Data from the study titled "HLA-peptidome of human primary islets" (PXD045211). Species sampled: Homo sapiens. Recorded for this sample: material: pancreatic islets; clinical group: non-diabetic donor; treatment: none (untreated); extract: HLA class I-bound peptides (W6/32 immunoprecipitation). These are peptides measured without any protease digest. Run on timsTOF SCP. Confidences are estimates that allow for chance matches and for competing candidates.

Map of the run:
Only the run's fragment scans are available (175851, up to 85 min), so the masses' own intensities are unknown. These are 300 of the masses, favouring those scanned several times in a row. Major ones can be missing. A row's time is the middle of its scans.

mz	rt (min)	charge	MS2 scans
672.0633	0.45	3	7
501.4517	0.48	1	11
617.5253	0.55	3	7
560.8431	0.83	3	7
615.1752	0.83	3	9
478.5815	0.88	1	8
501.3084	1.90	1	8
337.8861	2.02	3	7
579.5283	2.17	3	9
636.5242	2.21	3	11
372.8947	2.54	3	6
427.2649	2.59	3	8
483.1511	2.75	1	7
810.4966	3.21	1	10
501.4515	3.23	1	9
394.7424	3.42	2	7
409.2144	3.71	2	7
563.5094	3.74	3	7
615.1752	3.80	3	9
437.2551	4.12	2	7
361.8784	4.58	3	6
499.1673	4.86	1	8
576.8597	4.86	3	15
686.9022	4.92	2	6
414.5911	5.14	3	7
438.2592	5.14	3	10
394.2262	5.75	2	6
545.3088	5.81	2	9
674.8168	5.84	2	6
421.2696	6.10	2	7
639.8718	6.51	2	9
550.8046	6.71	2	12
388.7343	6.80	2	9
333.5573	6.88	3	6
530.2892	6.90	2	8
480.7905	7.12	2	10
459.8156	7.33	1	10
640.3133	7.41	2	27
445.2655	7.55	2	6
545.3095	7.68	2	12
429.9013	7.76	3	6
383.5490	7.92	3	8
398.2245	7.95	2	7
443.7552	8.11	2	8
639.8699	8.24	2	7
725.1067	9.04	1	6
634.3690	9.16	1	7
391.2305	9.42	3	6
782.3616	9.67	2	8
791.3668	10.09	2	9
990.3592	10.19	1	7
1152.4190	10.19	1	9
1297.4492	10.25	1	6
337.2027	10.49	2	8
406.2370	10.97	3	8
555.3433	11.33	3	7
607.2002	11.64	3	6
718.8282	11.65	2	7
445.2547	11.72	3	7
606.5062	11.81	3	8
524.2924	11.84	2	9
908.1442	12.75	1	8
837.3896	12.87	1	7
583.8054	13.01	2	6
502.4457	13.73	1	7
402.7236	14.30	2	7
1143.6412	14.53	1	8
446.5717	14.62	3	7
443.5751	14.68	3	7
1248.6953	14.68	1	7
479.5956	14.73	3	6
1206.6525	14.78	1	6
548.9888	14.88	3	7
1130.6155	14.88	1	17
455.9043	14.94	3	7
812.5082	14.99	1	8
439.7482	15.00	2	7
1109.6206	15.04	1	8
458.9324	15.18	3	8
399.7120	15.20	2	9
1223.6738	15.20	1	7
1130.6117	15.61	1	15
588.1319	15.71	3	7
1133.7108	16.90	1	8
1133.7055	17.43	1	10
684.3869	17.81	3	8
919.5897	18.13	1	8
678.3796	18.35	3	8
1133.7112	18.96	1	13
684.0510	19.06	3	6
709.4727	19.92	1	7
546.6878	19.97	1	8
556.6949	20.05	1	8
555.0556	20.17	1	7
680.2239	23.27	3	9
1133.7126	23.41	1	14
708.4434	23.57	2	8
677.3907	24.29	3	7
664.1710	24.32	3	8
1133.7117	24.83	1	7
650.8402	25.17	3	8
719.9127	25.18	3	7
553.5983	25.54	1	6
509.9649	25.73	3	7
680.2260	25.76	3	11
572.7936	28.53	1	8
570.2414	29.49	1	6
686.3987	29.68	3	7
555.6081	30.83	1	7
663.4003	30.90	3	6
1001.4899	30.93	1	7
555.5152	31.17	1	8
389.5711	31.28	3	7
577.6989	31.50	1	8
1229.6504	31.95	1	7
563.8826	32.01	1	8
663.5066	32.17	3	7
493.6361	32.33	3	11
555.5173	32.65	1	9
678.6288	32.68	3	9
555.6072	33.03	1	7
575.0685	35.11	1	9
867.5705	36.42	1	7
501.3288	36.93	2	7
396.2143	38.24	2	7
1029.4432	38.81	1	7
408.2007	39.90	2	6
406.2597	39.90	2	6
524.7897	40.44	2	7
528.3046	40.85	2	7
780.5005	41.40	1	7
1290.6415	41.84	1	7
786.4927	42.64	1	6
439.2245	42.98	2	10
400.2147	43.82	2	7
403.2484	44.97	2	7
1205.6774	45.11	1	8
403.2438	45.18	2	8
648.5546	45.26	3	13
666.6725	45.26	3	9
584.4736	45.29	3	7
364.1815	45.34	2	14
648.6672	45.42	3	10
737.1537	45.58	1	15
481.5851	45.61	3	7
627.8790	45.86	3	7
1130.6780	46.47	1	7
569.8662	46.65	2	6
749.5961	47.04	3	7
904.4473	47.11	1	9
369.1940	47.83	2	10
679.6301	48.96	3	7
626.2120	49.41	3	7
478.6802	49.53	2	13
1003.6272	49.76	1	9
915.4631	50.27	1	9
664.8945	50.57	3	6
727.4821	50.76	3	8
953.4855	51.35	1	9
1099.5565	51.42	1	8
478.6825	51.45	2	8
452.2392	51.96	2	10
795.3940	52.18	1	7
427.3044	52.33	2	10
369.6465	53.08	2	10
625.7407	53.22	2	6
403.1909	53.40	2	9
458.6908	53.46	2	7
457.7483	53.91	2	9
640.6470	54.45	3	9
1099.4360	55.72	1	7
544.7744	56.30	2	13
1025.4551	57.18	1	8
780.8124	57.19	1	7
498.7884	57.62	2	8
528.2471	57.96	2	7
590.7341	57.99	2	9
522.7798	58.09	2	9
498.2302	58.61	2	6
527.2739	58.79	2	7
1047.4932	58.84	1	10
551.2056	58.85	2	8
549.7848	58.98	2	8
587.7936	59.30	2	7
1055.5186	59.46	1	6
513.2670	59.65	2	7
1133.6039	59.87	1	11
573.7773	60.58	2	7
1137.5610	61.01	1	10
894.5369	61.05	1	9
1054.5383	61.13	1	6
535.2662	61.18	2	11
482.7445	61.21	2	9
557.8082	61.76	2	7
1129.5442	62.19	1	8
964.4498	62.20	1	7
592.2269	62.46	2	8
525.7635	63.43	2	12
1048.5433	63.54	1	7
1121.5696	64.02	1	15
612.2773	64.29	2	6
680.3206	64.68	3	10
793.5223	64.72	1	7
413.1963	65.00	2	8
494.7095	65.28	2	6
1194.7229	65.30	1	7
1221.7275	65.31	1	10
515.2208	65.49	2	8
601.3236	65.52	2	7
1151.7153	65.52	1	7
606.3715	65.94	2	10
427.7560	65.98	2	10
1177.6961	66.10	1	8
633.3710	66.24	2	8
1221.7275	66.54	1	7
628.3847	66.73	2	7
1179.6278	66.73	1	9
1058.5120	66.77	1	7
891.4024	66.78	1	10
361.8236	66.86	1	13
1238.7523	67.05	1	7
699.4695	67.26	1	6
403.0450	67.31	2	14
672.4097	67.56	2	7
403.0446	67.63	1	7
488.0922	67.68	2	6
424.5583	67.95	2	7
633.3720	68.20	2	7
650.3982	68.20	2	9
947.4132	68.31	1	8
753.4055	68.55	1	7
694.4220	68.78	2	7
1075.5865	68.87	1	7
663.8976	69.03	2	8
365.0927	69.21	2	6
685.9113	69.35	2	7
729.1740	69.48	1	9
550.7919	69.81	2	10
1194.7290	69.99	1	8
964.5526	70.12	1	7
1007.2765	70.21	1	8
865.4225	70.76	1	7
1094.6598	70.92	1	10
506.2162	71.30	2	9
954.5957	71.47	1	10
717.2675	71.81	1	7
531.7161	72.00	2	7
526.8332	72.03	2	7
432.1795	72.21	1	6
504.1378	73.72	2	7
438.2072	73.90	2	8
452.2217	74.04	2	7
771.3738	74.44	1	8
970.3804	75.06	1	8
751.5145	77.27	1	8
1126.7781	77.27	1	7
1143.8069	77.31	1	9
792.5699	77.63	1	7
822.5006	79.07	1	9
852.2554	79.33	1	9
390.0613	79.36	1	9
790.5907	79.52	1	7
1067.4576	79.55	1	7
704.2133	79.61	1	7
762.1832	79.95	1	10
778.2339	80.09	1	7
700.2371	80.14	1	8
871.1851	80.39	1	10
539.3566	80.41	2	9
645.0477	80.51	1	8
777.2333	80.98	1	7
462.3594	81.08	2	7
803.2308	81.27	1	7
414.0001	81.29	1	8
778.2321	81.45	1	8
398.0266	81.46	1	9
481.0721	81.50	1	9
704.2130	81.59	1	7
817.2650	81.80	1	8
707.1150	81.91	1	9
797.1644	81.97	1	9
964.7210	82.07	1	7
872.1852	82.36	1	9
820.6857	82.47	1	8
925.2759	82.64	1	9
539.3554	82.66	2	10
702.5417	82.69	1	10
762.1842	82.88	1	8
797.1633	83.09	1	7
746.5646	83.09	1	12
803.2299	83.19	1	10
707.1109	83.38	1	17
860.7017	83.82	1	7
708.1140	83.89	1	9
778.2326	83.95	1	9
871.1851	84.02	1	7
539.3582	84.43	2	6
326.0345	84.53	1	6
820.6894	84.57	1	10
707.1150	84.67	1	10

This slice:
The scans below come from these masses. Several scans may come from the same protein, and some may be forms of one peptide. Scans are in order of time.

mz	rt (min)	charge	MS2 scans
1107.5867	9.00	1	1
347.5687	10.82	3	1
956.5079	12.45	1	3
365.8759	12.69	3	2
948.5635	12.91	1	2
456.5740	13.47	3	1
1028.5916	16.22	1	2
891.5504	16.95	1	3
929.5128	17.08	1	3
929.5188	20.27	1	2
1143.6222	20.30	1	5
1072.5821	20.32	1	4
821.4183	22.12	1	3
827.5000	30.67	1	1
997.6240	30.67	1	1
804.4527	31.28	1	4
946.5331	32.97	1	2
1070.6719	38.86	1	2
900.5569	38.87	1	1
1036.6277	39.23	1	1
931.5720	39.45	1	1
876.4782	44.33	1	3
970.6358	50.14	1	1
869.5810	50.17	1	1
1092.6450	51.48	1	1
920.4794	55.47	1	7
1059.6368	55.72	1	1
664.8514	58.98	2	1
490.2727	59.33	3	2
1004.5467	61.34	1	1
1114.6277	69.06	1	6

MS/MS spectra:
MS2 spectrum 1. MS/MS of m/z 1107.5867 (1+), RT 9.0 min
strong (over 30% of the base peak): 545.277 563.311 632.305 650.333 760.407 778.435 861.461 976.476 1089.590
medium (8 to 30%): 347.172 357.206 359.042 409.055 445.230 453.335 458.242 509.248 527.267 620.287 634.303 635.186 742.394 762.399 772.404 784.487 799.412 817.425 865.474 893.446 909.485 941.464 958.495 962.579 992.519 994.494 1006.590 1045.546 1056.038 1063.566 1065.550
Rank 1: TPMKSSKTDL (99%)
Matched peaks: internal MKS at 347.17, b4 at 458.24, b5-18 at 527.27, b5 at 545.28, y5 at 563.31, b6 at 632.31, y6 at 650.33, b7-18 at 742.39, b7 at 760.41, y7 at 778.44, b8 at 861.46, y8 at 909.49, b9-18 at 958.50, b9 at 976.48, prec-18 at 1089.59

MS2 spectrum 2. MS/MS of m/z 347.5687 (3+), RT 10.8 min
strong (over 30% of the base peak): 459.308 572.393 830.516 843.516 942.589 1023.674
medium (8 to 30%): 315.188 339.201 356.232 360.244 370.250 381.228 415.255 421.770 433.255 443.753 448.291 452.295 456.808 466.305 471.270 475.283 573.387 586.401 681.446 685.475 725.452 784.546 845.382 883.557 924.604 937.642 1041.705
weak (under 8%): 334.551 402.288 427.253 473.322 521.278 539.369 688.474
Rank 1: KQVLLGRKV (99%)
Matched peaks: b3-17 at 339.20, b3 at 356.23, y3 at 402.29, y8-17(2+) at 448.29, b4-17 at 452.30, y8(2+) at 456.81, y4 at 459.31, y5 at 572.39, y5 isotope at 573.39, y6 at 685.48, y7 at 784.55

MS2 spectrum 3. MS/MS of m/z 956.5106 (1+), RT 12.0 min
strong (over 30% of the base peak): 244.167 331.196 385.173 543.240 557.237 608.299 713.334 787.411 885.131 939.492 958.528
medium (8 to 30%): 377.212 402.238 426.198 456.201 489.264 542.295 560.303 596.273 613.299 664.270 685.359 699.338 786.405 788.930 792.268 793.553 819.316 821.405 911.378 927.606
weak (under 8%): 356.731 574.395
Rank 1: AVPEASASPK (99%)
Matched peaks: y2 at 244.17, y3 at 331.20, internal PEAS at 385.17, y4 at 402.24, internal PEASA at 456.20, y5 at 489.26, y6-18 at 542.30, internal PEASAS at 543.24, y6 at 560.30, b7-18 at 608.30, a8 at 685.36, b8 at 713.33, y8 at 786.41, prec-17 at 939.49

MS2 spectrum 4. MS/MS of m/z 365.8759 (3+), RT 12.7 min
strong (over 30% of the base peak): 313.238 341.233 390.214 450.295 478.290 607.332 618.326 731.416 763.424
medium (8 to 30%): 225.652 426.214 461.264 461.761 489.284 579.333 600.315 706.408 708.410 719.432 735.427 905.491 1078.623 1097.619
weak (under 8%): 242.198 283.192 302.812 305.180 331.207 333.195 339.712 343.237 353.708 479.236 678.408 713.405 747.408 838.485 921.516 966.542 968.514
Rank 1: RLAHEVGWK (99%)
Matched peaks: a2 at 242.20, a3 at 313.24, y2 at 333.20, b3 at 341.23, b6(2+) at 353.71, y3 at 390.21, a4 at 450.30, b4-17 at 461.26, b4 at 478.29, y4 at 489.28, a5 at 579.33, y5-18 at 600.32, b5 at 607.33, y5 at 618.33, a6 at 678.41, b6 at 706.41, a7 at 735.43, b7 at 763.42

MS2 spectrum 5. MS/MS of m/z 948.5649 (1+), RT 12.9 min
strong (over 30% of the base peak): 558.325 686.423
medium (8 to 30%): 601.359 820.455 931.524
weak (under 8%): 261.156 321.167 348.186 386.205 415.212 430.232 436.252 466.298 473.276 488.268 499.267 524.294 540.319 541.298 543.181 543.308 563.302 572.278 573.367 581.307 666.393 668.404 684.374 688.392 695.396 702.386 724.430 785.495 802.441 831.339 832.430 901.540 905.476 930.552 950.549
Rank 1: YVKPLSNK (99%)
Matched peaks: y2 at 261.16, y3 at 348.19, b4 at 488.27, y5-18 at 540.32, y5-17 at 541.30, y5 at 558.33, a5 at 573.37, b5 at 601.36, y6-18 at 668.40, y6 at 686.42, b6 at 688.39, y7 at 785.50, b7 at 802.44, prec-18 at 930.55, prec-17 at 931.52

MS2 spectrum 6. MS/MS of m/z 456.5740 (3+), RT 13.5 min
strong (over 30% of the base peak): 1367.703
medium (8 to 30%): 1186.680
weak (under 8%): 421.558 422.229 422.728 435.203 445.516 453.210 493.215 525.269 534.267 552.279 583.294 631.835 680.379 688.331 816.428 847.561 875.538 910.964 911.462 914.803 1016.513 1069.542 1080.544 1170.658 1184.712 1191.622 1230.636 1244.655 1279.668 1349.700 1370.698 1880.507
Rank 1: HDVTVKYYGKAS (99%)
Matched peaks: b7(2+) at 422.23, b7(2+) isotope at 422.73, b4-18 at 435.20, b4 at 453.21, y5 at 525.27, b5-18 at 534.27, b5 at 552.28, b11(2+) at 631.84, b6 at 680.38, y6 at 688.33, y7 at 816.43, b10 at 1191.62, y11 at 1230.64, b11-18 at 1244.66, prec at 1367.70

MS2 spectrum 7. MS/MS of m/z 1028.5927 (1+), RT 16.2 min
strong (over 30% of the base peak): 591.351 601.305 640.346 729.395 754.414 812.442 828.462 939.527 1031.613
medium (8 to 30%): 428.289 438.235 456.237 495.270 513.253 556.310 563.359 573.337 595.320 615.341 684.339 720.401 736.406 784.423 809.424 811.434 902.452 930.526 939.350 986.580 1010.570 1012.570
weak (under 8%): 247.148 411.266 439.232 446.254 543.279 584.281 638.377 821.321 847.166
Rank 1: VTVKYYGKA (99%)
Matched peaks: b4-17 at 411.27, b4 at 428.29, y4 at 438.24, y4 isotope at 439.23, a5 at 563.36, b5-18 at 573.34, b5 at 591.35, y5 at 601.31, y6 at 729.40, b6-18 at 736.41, b6 at 754.41, b7 at 811.43, y7 at 828.46, b8 at 939.53, prec-18 at 1010.57

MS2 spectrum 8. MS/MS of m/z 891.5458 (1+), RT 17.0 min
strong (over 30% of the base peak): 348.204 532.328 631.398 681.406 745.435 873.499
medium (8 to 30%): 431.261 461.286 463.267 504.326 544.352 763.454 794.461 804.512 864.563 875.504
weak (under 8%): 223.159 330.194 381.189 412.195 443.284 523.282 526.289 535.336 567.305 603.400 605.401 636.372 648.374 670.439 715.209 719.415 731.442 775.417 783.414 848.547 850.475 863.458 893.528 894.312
Rank 1: PLHIAVNK (99%)
Matched peaks: b3 at 348.20, y4 at 431.26, b4-18 at 443.28, b4 at 461.29, a5 at 504.33, b5 at 532.33, y5 at 544.35, a6 at 603.40, b6 at 631.40, y6 at 681.41, b7 at 745.44

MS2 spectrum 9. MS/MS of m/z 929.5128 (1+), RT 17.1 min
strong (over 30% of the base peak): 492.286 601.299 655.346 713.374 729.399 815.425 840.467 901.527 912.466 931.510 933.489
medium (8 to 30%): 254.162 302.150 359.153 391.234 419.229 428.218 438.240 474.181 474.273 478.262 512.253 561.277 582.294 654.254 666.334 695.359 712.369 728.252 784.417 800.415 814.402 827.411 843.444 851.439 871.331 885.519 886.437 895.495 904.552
Compared with scan 7, the neutral mass is about 99.08 Da lighter. Shared peaks include that scan's y4, y5 and y6. Shifted by that mass: scan 7's b6 to 655.35 (b5 here), b7 to 712.37 (b6 here).
Rank 1: TVKYYGKA (99%)
Matched peaks: internal VKY at 391.23, y4 at 438.24, b4-18 at 474.27, b4 at 492.29, internal KYYG at 512.25, y5 at 601.30, b5 at 655.35, b6 at 712.37, y6 at 729.40, b7 at 840.47

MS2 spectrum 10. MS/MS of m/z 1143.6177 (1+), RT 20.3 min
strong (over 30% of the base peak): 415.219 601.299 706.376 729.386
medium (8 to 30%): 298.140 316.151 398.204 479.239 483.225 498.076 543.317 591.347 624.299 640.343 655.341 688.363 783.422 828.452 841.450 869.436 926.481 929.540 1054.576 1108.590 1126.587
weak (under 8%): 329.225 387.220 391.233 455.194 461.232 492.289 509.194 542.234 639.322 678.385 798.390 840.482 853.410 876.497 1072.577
Compared with scan 7, this peptide measures about 115.03 Da heavier. Shared peaks include scan 7's y5, y6 and y7. Moved by the same mass: that scan's b4 to 543.32 (b5 here), b5 to 706.38 (b6 here), b6 to 869.44 (b7 here), b8 to 1054.58 (b9 here).
Rank 1: DVTVKYYGKA (99%)
Matched peaks: b3 at 316.15, a4 at 387.22, internal VKY at 391.23, b4 at 415.22, internal TVKY at 492.29, b5 at 543.32, y5 at 601.30, a6 at 678.39, b6-18 at 688.36, b6 at 706.38, y6 at 729.39, y7 at 828.45, a7 at 841.45, b7 at 869.44, b8 at 926.48, y8 at 929.54, b9 at 1054.58, prec-17 at 1126.59

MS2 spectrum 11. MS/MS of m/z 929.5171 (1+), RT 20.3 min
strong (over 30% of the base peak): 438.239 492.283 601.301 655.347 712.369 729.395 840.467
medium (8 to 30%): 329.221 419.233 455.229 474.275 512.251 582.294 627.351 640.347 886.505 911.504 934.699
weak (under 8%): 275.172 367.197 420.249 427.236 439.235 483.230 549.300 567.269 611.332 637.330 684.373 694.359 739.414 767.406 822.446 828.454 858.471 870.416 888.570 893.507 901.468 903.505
Same precursor as scan 9, but 3 min later. Shared peaks include that scan's b4, b5, b6, b7, y4, y5 and y6.
Rank 1: TVKYYGKA (99%)
Matched peaks: y3 at 275.17, b3 at 329.22, y4 at 438.24, y4 isotope at 439.24, internal KYY at 455.23, b4-18 at 474.28, b4 at 492.28, internal KYYG at 512.25, y5 at 601.30, a5 at 627.35, b5-18 at 637.33, b5 at 655.35, a6 at 684.37, b6-18 at 694.36, b6 at 712.37, y6 at 729.40, b7-18 at 822.45, b7 at 840.47, prec-18 at 911.50

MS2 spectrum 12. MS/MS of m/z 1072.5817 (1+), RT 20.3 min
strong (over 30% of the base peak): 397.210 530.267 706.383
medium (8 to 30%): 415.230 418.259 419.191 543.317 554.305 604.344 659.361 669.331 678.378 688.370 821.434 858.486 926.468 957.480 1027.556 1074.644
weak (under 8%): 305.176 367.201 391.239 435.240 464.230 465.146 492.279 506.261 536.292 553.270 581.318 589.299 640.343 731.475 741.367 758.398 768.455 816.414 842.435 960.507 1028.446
Compared with scan 10, the neutral mass is about 71.04 Da lighter. Shared peaks include scan 10's b4, b5, b6 and b8. Shifted by that mass: scan 10's y5 to 530.27 (y4 here), y8 to 858.49 (y7 here).
Rank 1: DVTVKYYGK (99%)
Matched peaks: y3 at 367.20, internal VKY at 391.24, b4-18 at 397.21, b4 at 415.23, internal TVKY at 492.28, y4 at 530.27, b5 at 543.32, internal VKYY at 554.31, b6-18 at 688.37, b6 at 706.38, y7 at 858.49, b8 at 926.47

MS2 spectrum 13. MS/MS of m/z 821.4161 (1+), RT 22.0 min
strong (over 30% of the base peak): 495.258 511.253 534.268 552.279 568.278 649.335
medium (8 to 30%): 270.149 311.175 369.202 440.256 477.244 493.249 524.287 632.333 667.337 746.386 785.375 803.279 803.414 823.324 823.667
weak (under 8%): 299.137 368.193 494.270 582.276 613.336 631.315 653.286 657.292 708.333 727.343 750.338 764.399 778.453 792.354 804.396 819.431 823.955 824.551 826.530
Rank 1: GPVGPSGPPG (98%)
Matched peaks: y3 at 270.15, internal GPSG at 299.14, b4 at 311.18, b6-18 at 477.24, y6-18 at 493.25, b6 at 495.26, y6 at 511.25, a7 at 524.29, b7-18 at 534.27, b7 at 552.28, y7 at 568.28, b8-18 at 631.32, b8 at 649.34, y8 at 667.34, b9 at 746.39, y9 at 764.40, prec-18 at 803.41, prec-17 at 804.40

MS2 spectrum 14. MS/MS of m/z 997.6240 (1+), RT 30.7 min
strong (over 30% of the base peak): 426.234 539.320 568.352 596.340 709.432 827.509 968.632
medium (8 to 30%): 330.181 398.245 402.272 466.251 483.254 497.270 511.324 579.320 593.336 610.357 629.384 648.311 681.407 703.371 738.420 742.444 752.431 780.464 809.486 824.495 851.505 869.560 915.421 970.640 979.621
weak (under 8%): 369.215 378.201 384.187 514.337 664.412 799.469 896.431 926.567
Rank 1: AVPTNIIAAK (99%)
Matched peaks: b4 at 369.22, y4 at 402.27, internal PTNI at 426.23, b5 at 483.25, internal PTNII at 539.32, a6 at 568.35, b6-17 at 579.32, b6 at 596.34, internal PTNIIA at 610.36, y6 at 629.38, b7 at 709.43, b8 at 780.46, y8-18 at 809.49, y8 at 827.51, b9 at 851.51, y9 at 926.57, prec-18 at 979.62

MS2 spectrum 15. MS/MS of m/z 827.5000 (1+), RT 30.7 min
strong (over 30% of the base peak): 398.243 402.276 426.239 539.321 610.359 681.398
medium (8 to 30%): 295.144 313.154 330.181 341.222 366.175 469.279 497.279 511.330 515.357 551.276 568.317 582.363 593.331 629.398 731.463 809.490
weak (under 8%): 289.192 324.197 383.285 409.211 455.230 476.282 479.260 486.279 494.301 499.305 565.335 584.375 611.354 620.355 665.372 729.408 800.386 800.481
Against scan 14, the neutral mass is about 170.12 Da lighter. Recurring here: scan 14's y4 and y6. Shifted by that mass: that scan's b7 to 539.32 (b5 here).
Rank 1: PTNIIAAK (99%)
Matched peaks: y3 at 289.19, b3 at 313.15, internal NII at 341.22, a4 at 398.24, y4 at 402.28, b4-17 at 409.21, b4 at 426.24, a5 at 511.33, y5 at 515.36, b5 at 539.32, a6 at 582.36, b6-17 at 593.33, b6 at 610.36, b6 isotope at 611.35, y6 at 629.40, b7 at 681.40, prec-18 at 809.49

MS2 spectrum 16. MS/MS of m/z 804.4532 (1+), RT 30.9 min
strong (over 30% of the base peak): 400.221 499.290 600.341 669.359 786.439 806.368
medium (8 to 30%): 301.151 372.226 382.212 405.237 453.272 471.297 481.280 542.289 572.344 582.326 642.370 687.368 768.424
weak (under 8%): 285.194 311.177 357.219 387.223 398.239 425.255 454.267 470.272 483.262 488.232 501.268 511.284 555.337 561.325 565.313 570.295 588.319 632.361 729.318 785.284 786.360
Rank 1: ATAGVVTSV (98%)
Matched peaks: b4 at 301.15, internal GVVT at 357.22, a5 at 372.23, b5-18 at 382.21, y4-18 at 387.22, b5 at 400.22, y4 at 405.24, a6 at 471.30, b6-18 at 481.28, b6 at 499.29, y6 at 561.33, a7 at 572.34, b7-18 at 582.33, b7 at 600.34, y7 at 632.36, b8-18 at 669.36, b8 at 687.37, prec-18 at 786.44

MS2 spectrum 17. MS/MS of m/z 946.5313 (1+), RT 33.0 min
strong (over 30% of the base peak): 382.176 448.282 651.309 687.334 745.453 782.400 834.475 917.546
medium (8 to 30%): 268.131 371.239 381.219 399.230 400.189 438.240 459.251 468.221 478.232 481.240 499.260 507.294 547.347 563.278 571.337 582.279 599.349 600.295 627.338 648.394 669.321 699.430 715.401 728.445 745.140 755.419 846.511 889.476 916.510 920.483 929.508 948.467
Rank 1: NSPTVTSIK (99%)
Matched peaks: b4-18 at 382.18, internal PTVT at 399.23, b4 at 400.19, y4 at 448.28, b5-18 at 481.24, b5 at 499.26, y5 at 547.35, b6-18 at 582.28, internal PTVTSI at 599.35, b6 at 600.30, y6 at 648.39, b7-18 at 669.32, b7 at 687.33, y7-17 at 728.45, y7 at 745.45, b8-18 at 782.40, prec-17 at 929.51

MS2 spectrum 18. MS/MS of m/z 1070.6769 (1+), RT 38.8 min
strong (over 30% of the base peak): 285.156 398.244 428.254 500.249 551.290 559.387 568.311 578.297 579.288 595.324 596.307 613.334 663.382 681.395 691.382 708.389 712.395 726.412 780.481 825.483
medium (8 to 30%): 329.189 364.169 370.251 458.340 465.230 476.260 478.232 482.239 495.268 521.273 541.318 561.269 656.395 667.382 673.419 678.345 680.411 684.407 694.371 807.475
Rank 1: IGNLNTLVVK (99%)
Matched peaks: b3 at 285.16, internal LNT at 329.19, a4 at 370.25, b4 at 398.24, internal NTLV at 428.25, y4 at 458.34, b5-17 at 495.27, y5 at 559.39, b6-18 at 595.32, b6-17 at 596.31, b6 at 613.33, y6-17 at 656.40, y6 at 673.42, b7-18 at 708.39, b7 at 726.41, b8-18 at 807.48, b8 at 825.48

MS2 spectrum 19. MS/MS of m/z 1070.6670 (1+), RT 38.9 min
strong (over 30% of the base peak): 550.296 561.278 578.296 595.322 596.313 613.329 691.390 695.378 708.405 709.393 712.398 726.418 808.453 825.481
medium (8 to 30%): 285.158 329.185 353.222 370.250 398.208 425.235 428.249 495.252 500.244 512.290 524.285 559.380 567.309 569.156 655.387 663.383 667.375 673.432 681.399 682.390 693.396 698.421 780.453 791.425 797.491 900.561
The same precursor as scan 18 and at about the same time. Shared peaks include scan 18's b3, b6, b7, b8, y5 and y6.
Rank 1: IGNLNTLVVK (99%)
Matched peaks: b3 at 285.16, internal LNT at 329.19, internal NTLV at 428.25, b5-17 at 495.25, b5 at 512.29, y5 at 559.38, b6-18 at 595.32, b6-17 at 596.31, b6 at 613.33, y6 at 673.43, a7 at 698.42, b7-18 at 708.41, b7-17 at 709.39, b7 at 726.42, a8 at 797.49, b8-17 at 808.45, b8 at 825.48, y8 at 900.56

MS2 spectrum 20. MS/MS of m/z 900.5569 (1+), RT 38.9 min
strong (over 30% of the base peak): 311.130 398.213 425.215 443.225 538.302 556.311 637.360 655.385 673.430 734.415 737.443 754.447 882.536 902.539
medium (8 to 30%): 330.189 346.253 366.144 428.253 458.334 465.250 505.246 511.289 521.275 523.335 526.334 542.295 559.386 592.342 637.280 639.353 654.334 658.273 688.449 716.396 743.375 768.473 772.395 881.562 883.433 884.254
Relative to scan 19, the neutral mass is about 170.11 Da lighter. The peaks in common include scan 19's y5 and y6. Shifted by that mass: that scan's b6 to 443.23 (b4 here), b7 to 556.31 (b5 here), b8 to 655.39 (b6 here).
Rank 1: NLNTLVVK (99%)
Matched peaks: b4-18 at 425.22, internal NTLV at 428.25, b4 at 443.23, y4 at 458.33, b5-18 at 538.30, b5 at 556.31, y5 at 559.39, b6-18 at 637.36, b6 at 655.39, y6 at 673.43, b7 at 754.45, prec-18 at 882.54

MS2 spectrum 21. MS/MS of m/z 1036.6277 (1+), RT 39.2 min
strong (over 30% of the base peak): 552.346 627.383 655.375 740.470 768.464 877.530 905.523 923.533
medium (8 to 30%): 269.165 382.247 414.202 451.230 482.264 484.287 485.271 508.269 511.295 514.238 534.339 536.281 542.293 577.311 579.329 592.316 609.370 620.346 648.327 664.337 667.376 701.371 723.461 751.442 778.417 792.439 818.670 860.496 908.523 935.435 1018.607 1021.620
Rank 1: KLQDGLLHI (99%)
Matched peaks: y2 at 269.17, y3 at 382.25, internal LQDG at 414.20, b4 at 485.27, b5 at 542.29, y5 at 552.35, a6 at 627.38, b6 at 655.38, y6 at 667.38, a7 at 740.47, b7-17 at 751.44, b7 at 768.46, y7-17 at 778.42, a8 at 877.53, b8 at 905.52, y8 at 908.52, prec-18 at 1018.61

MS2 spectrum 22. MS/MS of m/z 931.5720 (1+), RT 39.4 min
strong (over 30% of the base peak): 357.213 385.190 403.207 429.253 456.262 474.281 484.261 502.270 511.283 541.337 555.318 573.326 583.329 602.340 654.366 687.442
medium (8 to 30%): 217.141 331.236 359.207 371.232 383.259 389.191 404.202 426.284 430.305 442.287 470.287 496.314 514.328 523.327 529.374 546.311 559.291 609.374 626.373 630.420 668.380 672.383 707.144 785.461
Rank 1: IMGTVLGIK (99%)
Matched peaks: a2 at 217.14, internal GTVL at 371.23, b4-18 at 385.19, internal MGTV at 389.19, b4 at 403.21, y4 at 430.31, a5 at 474.28, b5-18 at 484.26, b5 at 502.27, y5 at 529.37, y6 at 630.42, b7-18 at 654.37, b7 at 672.38, y7 at 687.44, b8 at 785.46

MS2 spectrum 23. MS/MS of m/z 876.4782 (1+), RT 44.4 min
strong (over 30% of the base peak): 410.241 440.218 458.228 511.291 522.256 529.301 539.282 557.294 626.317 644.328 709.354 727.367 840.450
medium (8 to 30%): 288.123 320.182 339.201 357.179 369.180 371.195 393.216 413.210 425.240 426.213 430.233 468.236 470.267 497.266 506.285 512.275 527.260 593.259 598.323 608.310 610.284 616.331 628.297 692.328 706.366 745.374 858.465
Rank 1: GLAESVSTL (98%)
Matched peaks: internal AES at 288.12, y3 at 320.18, b4 at 371.20, a5 at 430.23, b5-18 at 440.22, b5 at 458.23, y5 at 506.29, a6 at 529.30, b6-18 at 539.28, b6 at 557.29, a7 at 616.33, b7-18 at 626.32, b7 at 644.33, y7 at 706.37, b8-18 at 727.37, b8 at 745.37, prec-18 at 858.47

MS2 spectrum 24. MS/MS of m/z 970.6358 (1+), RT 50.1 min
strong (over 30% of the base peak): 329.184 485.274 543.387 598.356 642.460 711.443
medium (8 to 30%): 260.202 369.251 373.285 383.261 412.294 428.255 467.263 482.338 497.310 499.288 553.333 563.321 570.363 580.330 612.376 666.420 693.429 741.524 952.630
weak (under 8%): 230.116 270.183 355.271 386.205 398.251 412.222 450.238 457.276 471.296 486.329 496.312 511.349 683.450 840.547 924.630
Rank 1: TQVVGILKI (99%)
Matched peaks: b2 at 230.12, y2 at 260.20, internal VGI at 270.18, b3 at 329.18, y3-18 at 355.27, internal VVGI at 369.25, y3 at 373.29, internal GILK at 412.29, b4 at 428.26, a5 at 457.28, b5-18 at 467.26, b5 at 485.27, y5 at 543.39, a6 at 570.36, b6 at 598.36, y6 at 642.46, a7 at 683.45, b7-18 at 693.43, b7 at 711.44, y7 at 741.52, prec-18 at 952.63

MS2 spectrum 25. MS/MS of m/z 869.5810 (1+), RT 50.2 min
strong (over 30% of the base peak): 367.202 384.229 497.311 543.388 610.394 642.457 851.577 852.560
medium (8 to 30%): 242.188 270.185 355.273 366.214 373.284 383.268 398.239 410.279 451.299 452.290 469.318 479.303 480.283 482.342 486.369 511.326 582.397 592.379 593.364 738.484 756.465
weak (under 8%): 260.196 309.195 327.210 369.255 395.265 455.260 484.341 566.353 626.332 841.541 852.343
Compared with scan 24, the neutral mass is about 101.05 Da lighter. Shared peaks include that scan's y2, y3, y5 and y6. Moved by the same mass: that scan's b5 to 384.23 (b4 here), b6 to 497.31 (b5 here), b7 to 610.39 (b6 here).
Rank 1: QVVGILKI (99%)
Matched peaks: y2-18 at 242.19, y2 at 260.20, internal VGI at 270.19, b3 at 327.21, y3-18 at 355.27, b4-18 at 366.21, b4-17 at 367.20, internal VVGI at 369.26, y3 at 373.28, internal VGIL at 383.27, b4 at 384.23, a5 at 469.32, b5-18 at 479.30, b5-17 at 480.28, y4 at 486.37, b5 at 497.31, y5 at 543.39, a6 at 582.40, b6-18 at 592.38, b6-17 at 593.36, b6 at 610.39, y6 at 642.46, b7 at 738.48, prec-18 at 851.58, prec-17 at 852.56

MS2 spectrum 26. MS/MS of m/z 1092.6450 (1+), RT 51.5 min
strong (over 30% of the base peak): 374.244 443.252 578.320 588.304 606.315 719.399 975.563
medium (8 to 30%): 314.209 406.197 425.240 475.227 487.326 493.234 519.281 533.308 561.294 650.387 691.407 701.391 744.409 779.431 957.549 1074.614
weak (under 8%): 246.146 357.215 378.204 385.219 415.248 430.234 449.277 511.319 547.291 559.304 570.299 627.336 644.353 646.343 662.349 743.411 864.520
Rank 1: SLIEYIKQV (99%)
Matched peaks: y2 at 246.15, b3 at 314.21, y3 at 374.24, internal IEY at 406.20, b4-18 at 425.24, b4 at 443.25, y4 at 487.33, internal LIEY at 519.28, internal YIKQ at 533.31, a5 at 578.32, b5-18 at 588.30, b5 at 606.32, y5 at 650.39, a6 at 691.41, b6-18 at 701.39, b6 at 719.40, y6 at 779.43, b8-18 at 957.55, b8 at 975.56, prec-18 at 1074.61

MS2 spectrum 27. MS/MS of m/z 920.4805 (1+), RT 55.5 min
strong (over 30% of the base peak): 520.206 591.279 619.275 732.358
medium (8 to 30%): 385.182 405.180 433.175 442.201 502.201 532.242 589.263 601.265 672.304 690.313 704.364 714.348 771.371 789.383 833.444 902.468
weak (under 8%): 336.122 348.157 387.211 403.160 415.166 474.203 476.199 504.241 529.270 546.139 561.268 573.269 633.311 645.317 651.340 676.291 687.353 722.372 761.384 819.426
Rank 1: SPYGDVIGL (99%)
Matched peaks: internal YGD at 336.12, b3 at 348.16, b4 at 405.18, internal PYGD at 433.18, b5-18 at 502.20, b5 at 520.21, internal PYGDV at 532.24, a6 at 591.28, b6-18 at 601.27, b6 at 619.28, a7 at 704.36, b7-18 at 714.35, b7 at 732.36, a8 at 761.38, b8-18 at 771.37, b8 at 789.38, y8 at 833.44, prec-18 at 902.47
Probably mixed in: TPADGFTVL, charge 1, m/z 920.47; its peaks: b5 at 442.20, b6 at 589.26, y6 at 651.34, b7 at 690.31, y7 at 722.37, y8 at 819.43

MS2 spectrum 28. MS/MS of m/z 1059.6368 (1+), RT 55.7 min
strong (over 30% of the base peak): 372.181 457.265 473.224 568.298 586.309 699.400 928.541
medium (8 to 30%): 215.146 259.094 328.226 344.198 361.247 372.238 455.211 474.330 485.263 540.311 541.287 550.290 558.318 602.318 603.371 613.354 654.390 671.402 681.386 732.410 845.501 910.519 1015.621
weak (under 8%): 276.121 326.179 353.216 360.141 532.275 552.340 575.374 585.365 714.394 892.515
Rank 1: TLIEELKTL (99%)
Matched peaks: b2 at 215.15, internal EE at 259.09, b3 at 328.23, y3 at 361.25, internal IEE at 372.18, b4 at 457.27, y4 at 474.33, internal LIEE at 485.26, a5 at 558.32, b5-18 at 568.30, y5-18 at 585.37, b5 at 586.31, y5 at 603.37, a6 at 671.40, b6-18 at 681.39, b6 at 699.40, y6-18 at 714.39, y6 at 732.41, y7 at 845.50, b8-18 at 910.52, b8 at 928.54

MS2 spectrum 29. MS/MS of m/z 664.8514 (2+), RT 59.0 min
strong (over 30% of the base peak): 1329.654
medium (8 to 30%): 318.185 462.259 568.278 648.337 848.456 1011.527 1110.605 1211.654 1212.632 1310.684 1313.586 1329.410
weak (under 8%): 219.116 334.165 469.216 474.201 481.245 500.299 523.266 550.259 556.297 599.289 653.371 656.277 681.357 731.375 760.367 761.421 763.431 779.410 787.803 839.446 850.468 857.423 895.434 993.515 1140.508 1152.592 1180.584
Rank 1: FAVYSLWKTDV (99%)
Matched peaks: b2 at 219.12, b3 at 318.19, y3 at 334.17, y4 at 462.26, b4 at 481.25, b5-18 at 550.26, b5 at 568.28, y5 at 648.34, a6 at 653.37, b6 at 681.36, y6 at 761.42, y7 at 848.46, y8-18 at 993.52, y8 at 1011.53, y9 at 1110.61, b10 at 1211.65

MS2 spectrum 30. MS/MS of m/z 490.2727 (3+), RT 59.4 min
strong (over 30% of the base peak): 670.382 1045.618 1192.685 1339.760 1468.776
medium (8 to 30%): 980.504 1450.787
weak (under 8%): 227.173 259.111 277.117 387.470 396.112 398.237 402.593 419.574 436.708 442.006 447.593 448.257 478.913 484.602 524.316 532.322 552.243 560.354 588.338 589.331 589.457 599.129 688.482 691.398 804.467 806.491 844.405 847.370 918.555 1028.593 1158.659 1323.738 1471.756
Rank 1: (ac)-SFFQLLMKRKE (99%)
Matched peaks: internal LL at 227.17, b2-18 at 259.11, b2 at 277.12, y9(3+) at 398.24, prec-17(3+) at 484.60, b4 at 552.24, y4 at 560.35, b9-18(2+) at 588.34, y10(2+) at 670.38, y5 at 691.40, y6 at 804.47, y8-17 at 1028.59, y8 at 1045.62, y9 at 1192.69, y10 at 1339.76

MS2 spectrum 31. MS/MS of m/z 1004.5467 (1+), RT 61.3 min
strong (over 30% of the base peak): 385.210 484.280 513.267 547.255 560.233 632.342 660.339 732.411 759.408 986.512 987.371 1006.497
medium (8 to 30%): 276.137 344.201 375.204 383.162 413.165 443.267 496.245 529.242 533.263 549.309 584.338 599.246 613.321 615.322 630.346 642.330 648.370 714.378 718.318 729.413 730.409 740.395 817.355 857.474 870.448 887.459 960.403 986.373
Rank 1: FQVGDLVQV (99%)
Matched peaks: b2 at 276.14, b3 at 375.20, internal VGDL at 385.21, b5-18 at 529.24, b5 at 547.26, y6-17 at 613.32, y6 at 630.35, a6 at 632.34, b6-18 at 642.33, b6 at 660.34, y7 at 729.41, b7 at 759.41, y8 at 857.47, b8-17 at 870.45, b8 at 887.46

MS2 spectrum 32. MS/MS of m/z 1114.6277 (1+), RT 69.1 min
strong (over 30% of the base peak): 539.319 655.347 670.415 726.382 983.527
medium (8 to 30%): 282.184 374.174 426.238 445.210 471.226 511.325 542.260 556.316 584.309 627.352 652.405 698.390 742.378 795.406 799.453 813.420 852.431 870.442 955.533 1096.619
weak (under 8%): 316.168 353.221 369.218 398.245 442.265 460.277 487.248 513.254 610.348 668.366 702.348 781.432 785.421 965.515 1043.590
Rank 1: APFEPLASGIL (99%)
Matched peaks: internal PLA at 282.18, b3 at 316.17, internal PLAS at 369.22, internal PFE at 374.17, internal PLASG at 426.24, y5-18 at 442.27, b4 at 445.21, y5 at 460.28, internal PFEP at 471.23, internal PLASGI at 539.32, b5 at 542.26, internal PFEPL at 584.31, a6 at 627.35, y7-18 at 652.41, b6 at 655.35, y7 at 670.42, a7 at 698.39, b7 at 726.38, y8-18 at 781.43, a8 at 785.42, b8-18 at 795.41, y8 at 799.45, b8 at 813.42, b9-18 at 852.43, b9 at 870.44, a10 at 955.53, b10-18 at 965.52, b10 at 983.53, y10 at 1043.59, prec-18 at 1096.62

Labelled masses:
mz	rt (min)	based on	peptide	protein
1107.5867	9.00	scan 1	TPMKSSKTDL	PACS1
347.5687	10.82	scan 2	KQVLLGRKV	RPL13A
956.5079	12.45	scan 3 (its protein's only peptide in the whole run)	AVPEASASPK	MECP2 (rests on one peptide)
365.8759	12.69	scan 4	RLAHEVGWK	RPL13A
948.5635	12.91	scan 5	YVKPLSNK	ACOX1
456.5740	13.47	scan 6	HDVTVKYYGKAS	PM20D2
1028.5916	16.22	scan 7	VTVKYYGKA	PM20D2
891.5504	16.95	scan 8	PLHIAVNK	MIB1
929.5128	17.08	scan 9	TVKYYGKA	PM20D2
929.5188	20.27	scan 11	TVKYYGKA	PM20D2
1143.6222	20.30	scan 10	DVTVKYYGKA	PM20D2
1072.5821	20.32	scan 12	DVTVKYYGK	PM20D2
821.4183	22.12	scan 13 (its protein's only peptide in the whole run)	GPVGPSGPPG	COL3A1 (rests on one peptide)
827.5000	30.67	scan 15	PTNIIAAK	ATP6V1H
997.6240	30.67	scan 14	AVPTNIIAAK	ATP6V1H
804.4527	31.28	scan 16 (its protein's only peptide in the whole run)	ATAGVVTSV	GPRC5A (rests on one peptide)
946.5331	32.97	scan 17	NSPTVTSIK	ACOX1
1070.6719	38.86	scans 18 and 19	IGNLNTLVVK	HNRNPC (or a close relative)
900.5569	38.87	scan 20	NLNTLVVK	HNRNPC (or a close relative)
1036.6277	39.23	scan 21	KLQDGLLHI	TIMP1
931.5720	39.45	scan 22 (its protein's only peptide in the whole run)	IMGTVLGIK	MAP3K4 (rests on one peptide)
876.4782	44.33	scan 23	GLAESVSTL	IST1
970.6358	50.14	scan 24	TQVVGILKI	CAPZA2
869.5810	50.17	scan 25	QVVGILKI	CAPZA2
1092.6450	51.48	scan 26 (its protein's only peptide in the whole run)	SLIEYIKQV	CPM (rests on one peptide)
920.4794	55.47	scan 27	SPYGDVIGL	PACS1
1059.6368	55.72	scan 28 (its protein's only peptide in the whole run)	TLIEELKTL	ATF1 (rests on one peptide)
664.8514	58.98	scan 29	FAVYSLWKTDV	NMES1
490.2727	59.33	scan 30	(ac)-SFFQLLMKRKE	NMES1
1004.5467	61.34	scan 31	FQVGDLVQV	MIB1
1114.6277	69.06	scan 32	APFEPLASGIL	TIMP1

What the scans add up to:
- Scans 1 and 27: 2 peptides of Phosphofurin acidic cluster sorting protein 1 (PACS1, Q6VY07). These scans cover residues 481-490 and 814-822 of its 963 residues.
- Scans 2 and 4: 2 peptides of Large ribosomal subunit protein uL13 (RPL13A, P40429). These scans cover residues 25-33 and 140-148 of its 203 residues.
- Scans 5 and 17: 2 peptides of Peroxisomal acyl-coenzyme A oxidase 1 (ACOX1, Q15067). These scans cover residues 166-174 and 265-272 of its 660 residues.
- Scans 6, 7, 9, 10, 11 and 12: 5 peptides of Xaa-Arg dipeptidase (PM20D2, Q8IYS1). These scans cover residues 204-215 of its 436 residues.
- Scans 8 and 31: 2 peptides of E3 ubiquitin-protein ligase MIB1 (MIB1, Q86YT6). These scans cover residues 333-341 and 533-540 of its 1006 residues.
- Scans 14 and 15: 2 peptides of V-type proton ATPase subunit H (ATP6V1H, Q9UI12). These scans cover residues 13-22 of its 483 residues.
- Scans 18, 19 and 20: 2 peptides of Heterogeneous nuclear ribonucleoproteins C1/C2 (HNRNPC, P07910). These scans cover residues 20-29 of its 306 residues. Each could also come from a close relative.
- Scans 21 and 32: 2 peptides of Metalloproteinase inhibitor 1 (TIMP1, P01033). These scans cover residues 2-12 and 111-119 of its 207 residues.
- Scans 24 and 25: 2 peptides of F-actin-capping protein subunit alpha-2 (CAPZA2, P47755). These scans cover residues 186-194 of its 286 residues.
- Scans 29 and 30: 2 peptides of Normal mucosa of esophagus-specific gene 1 protein (NMES1, Q9C002). These scans cover residues 2-12 and 30-40 of its 83 residues.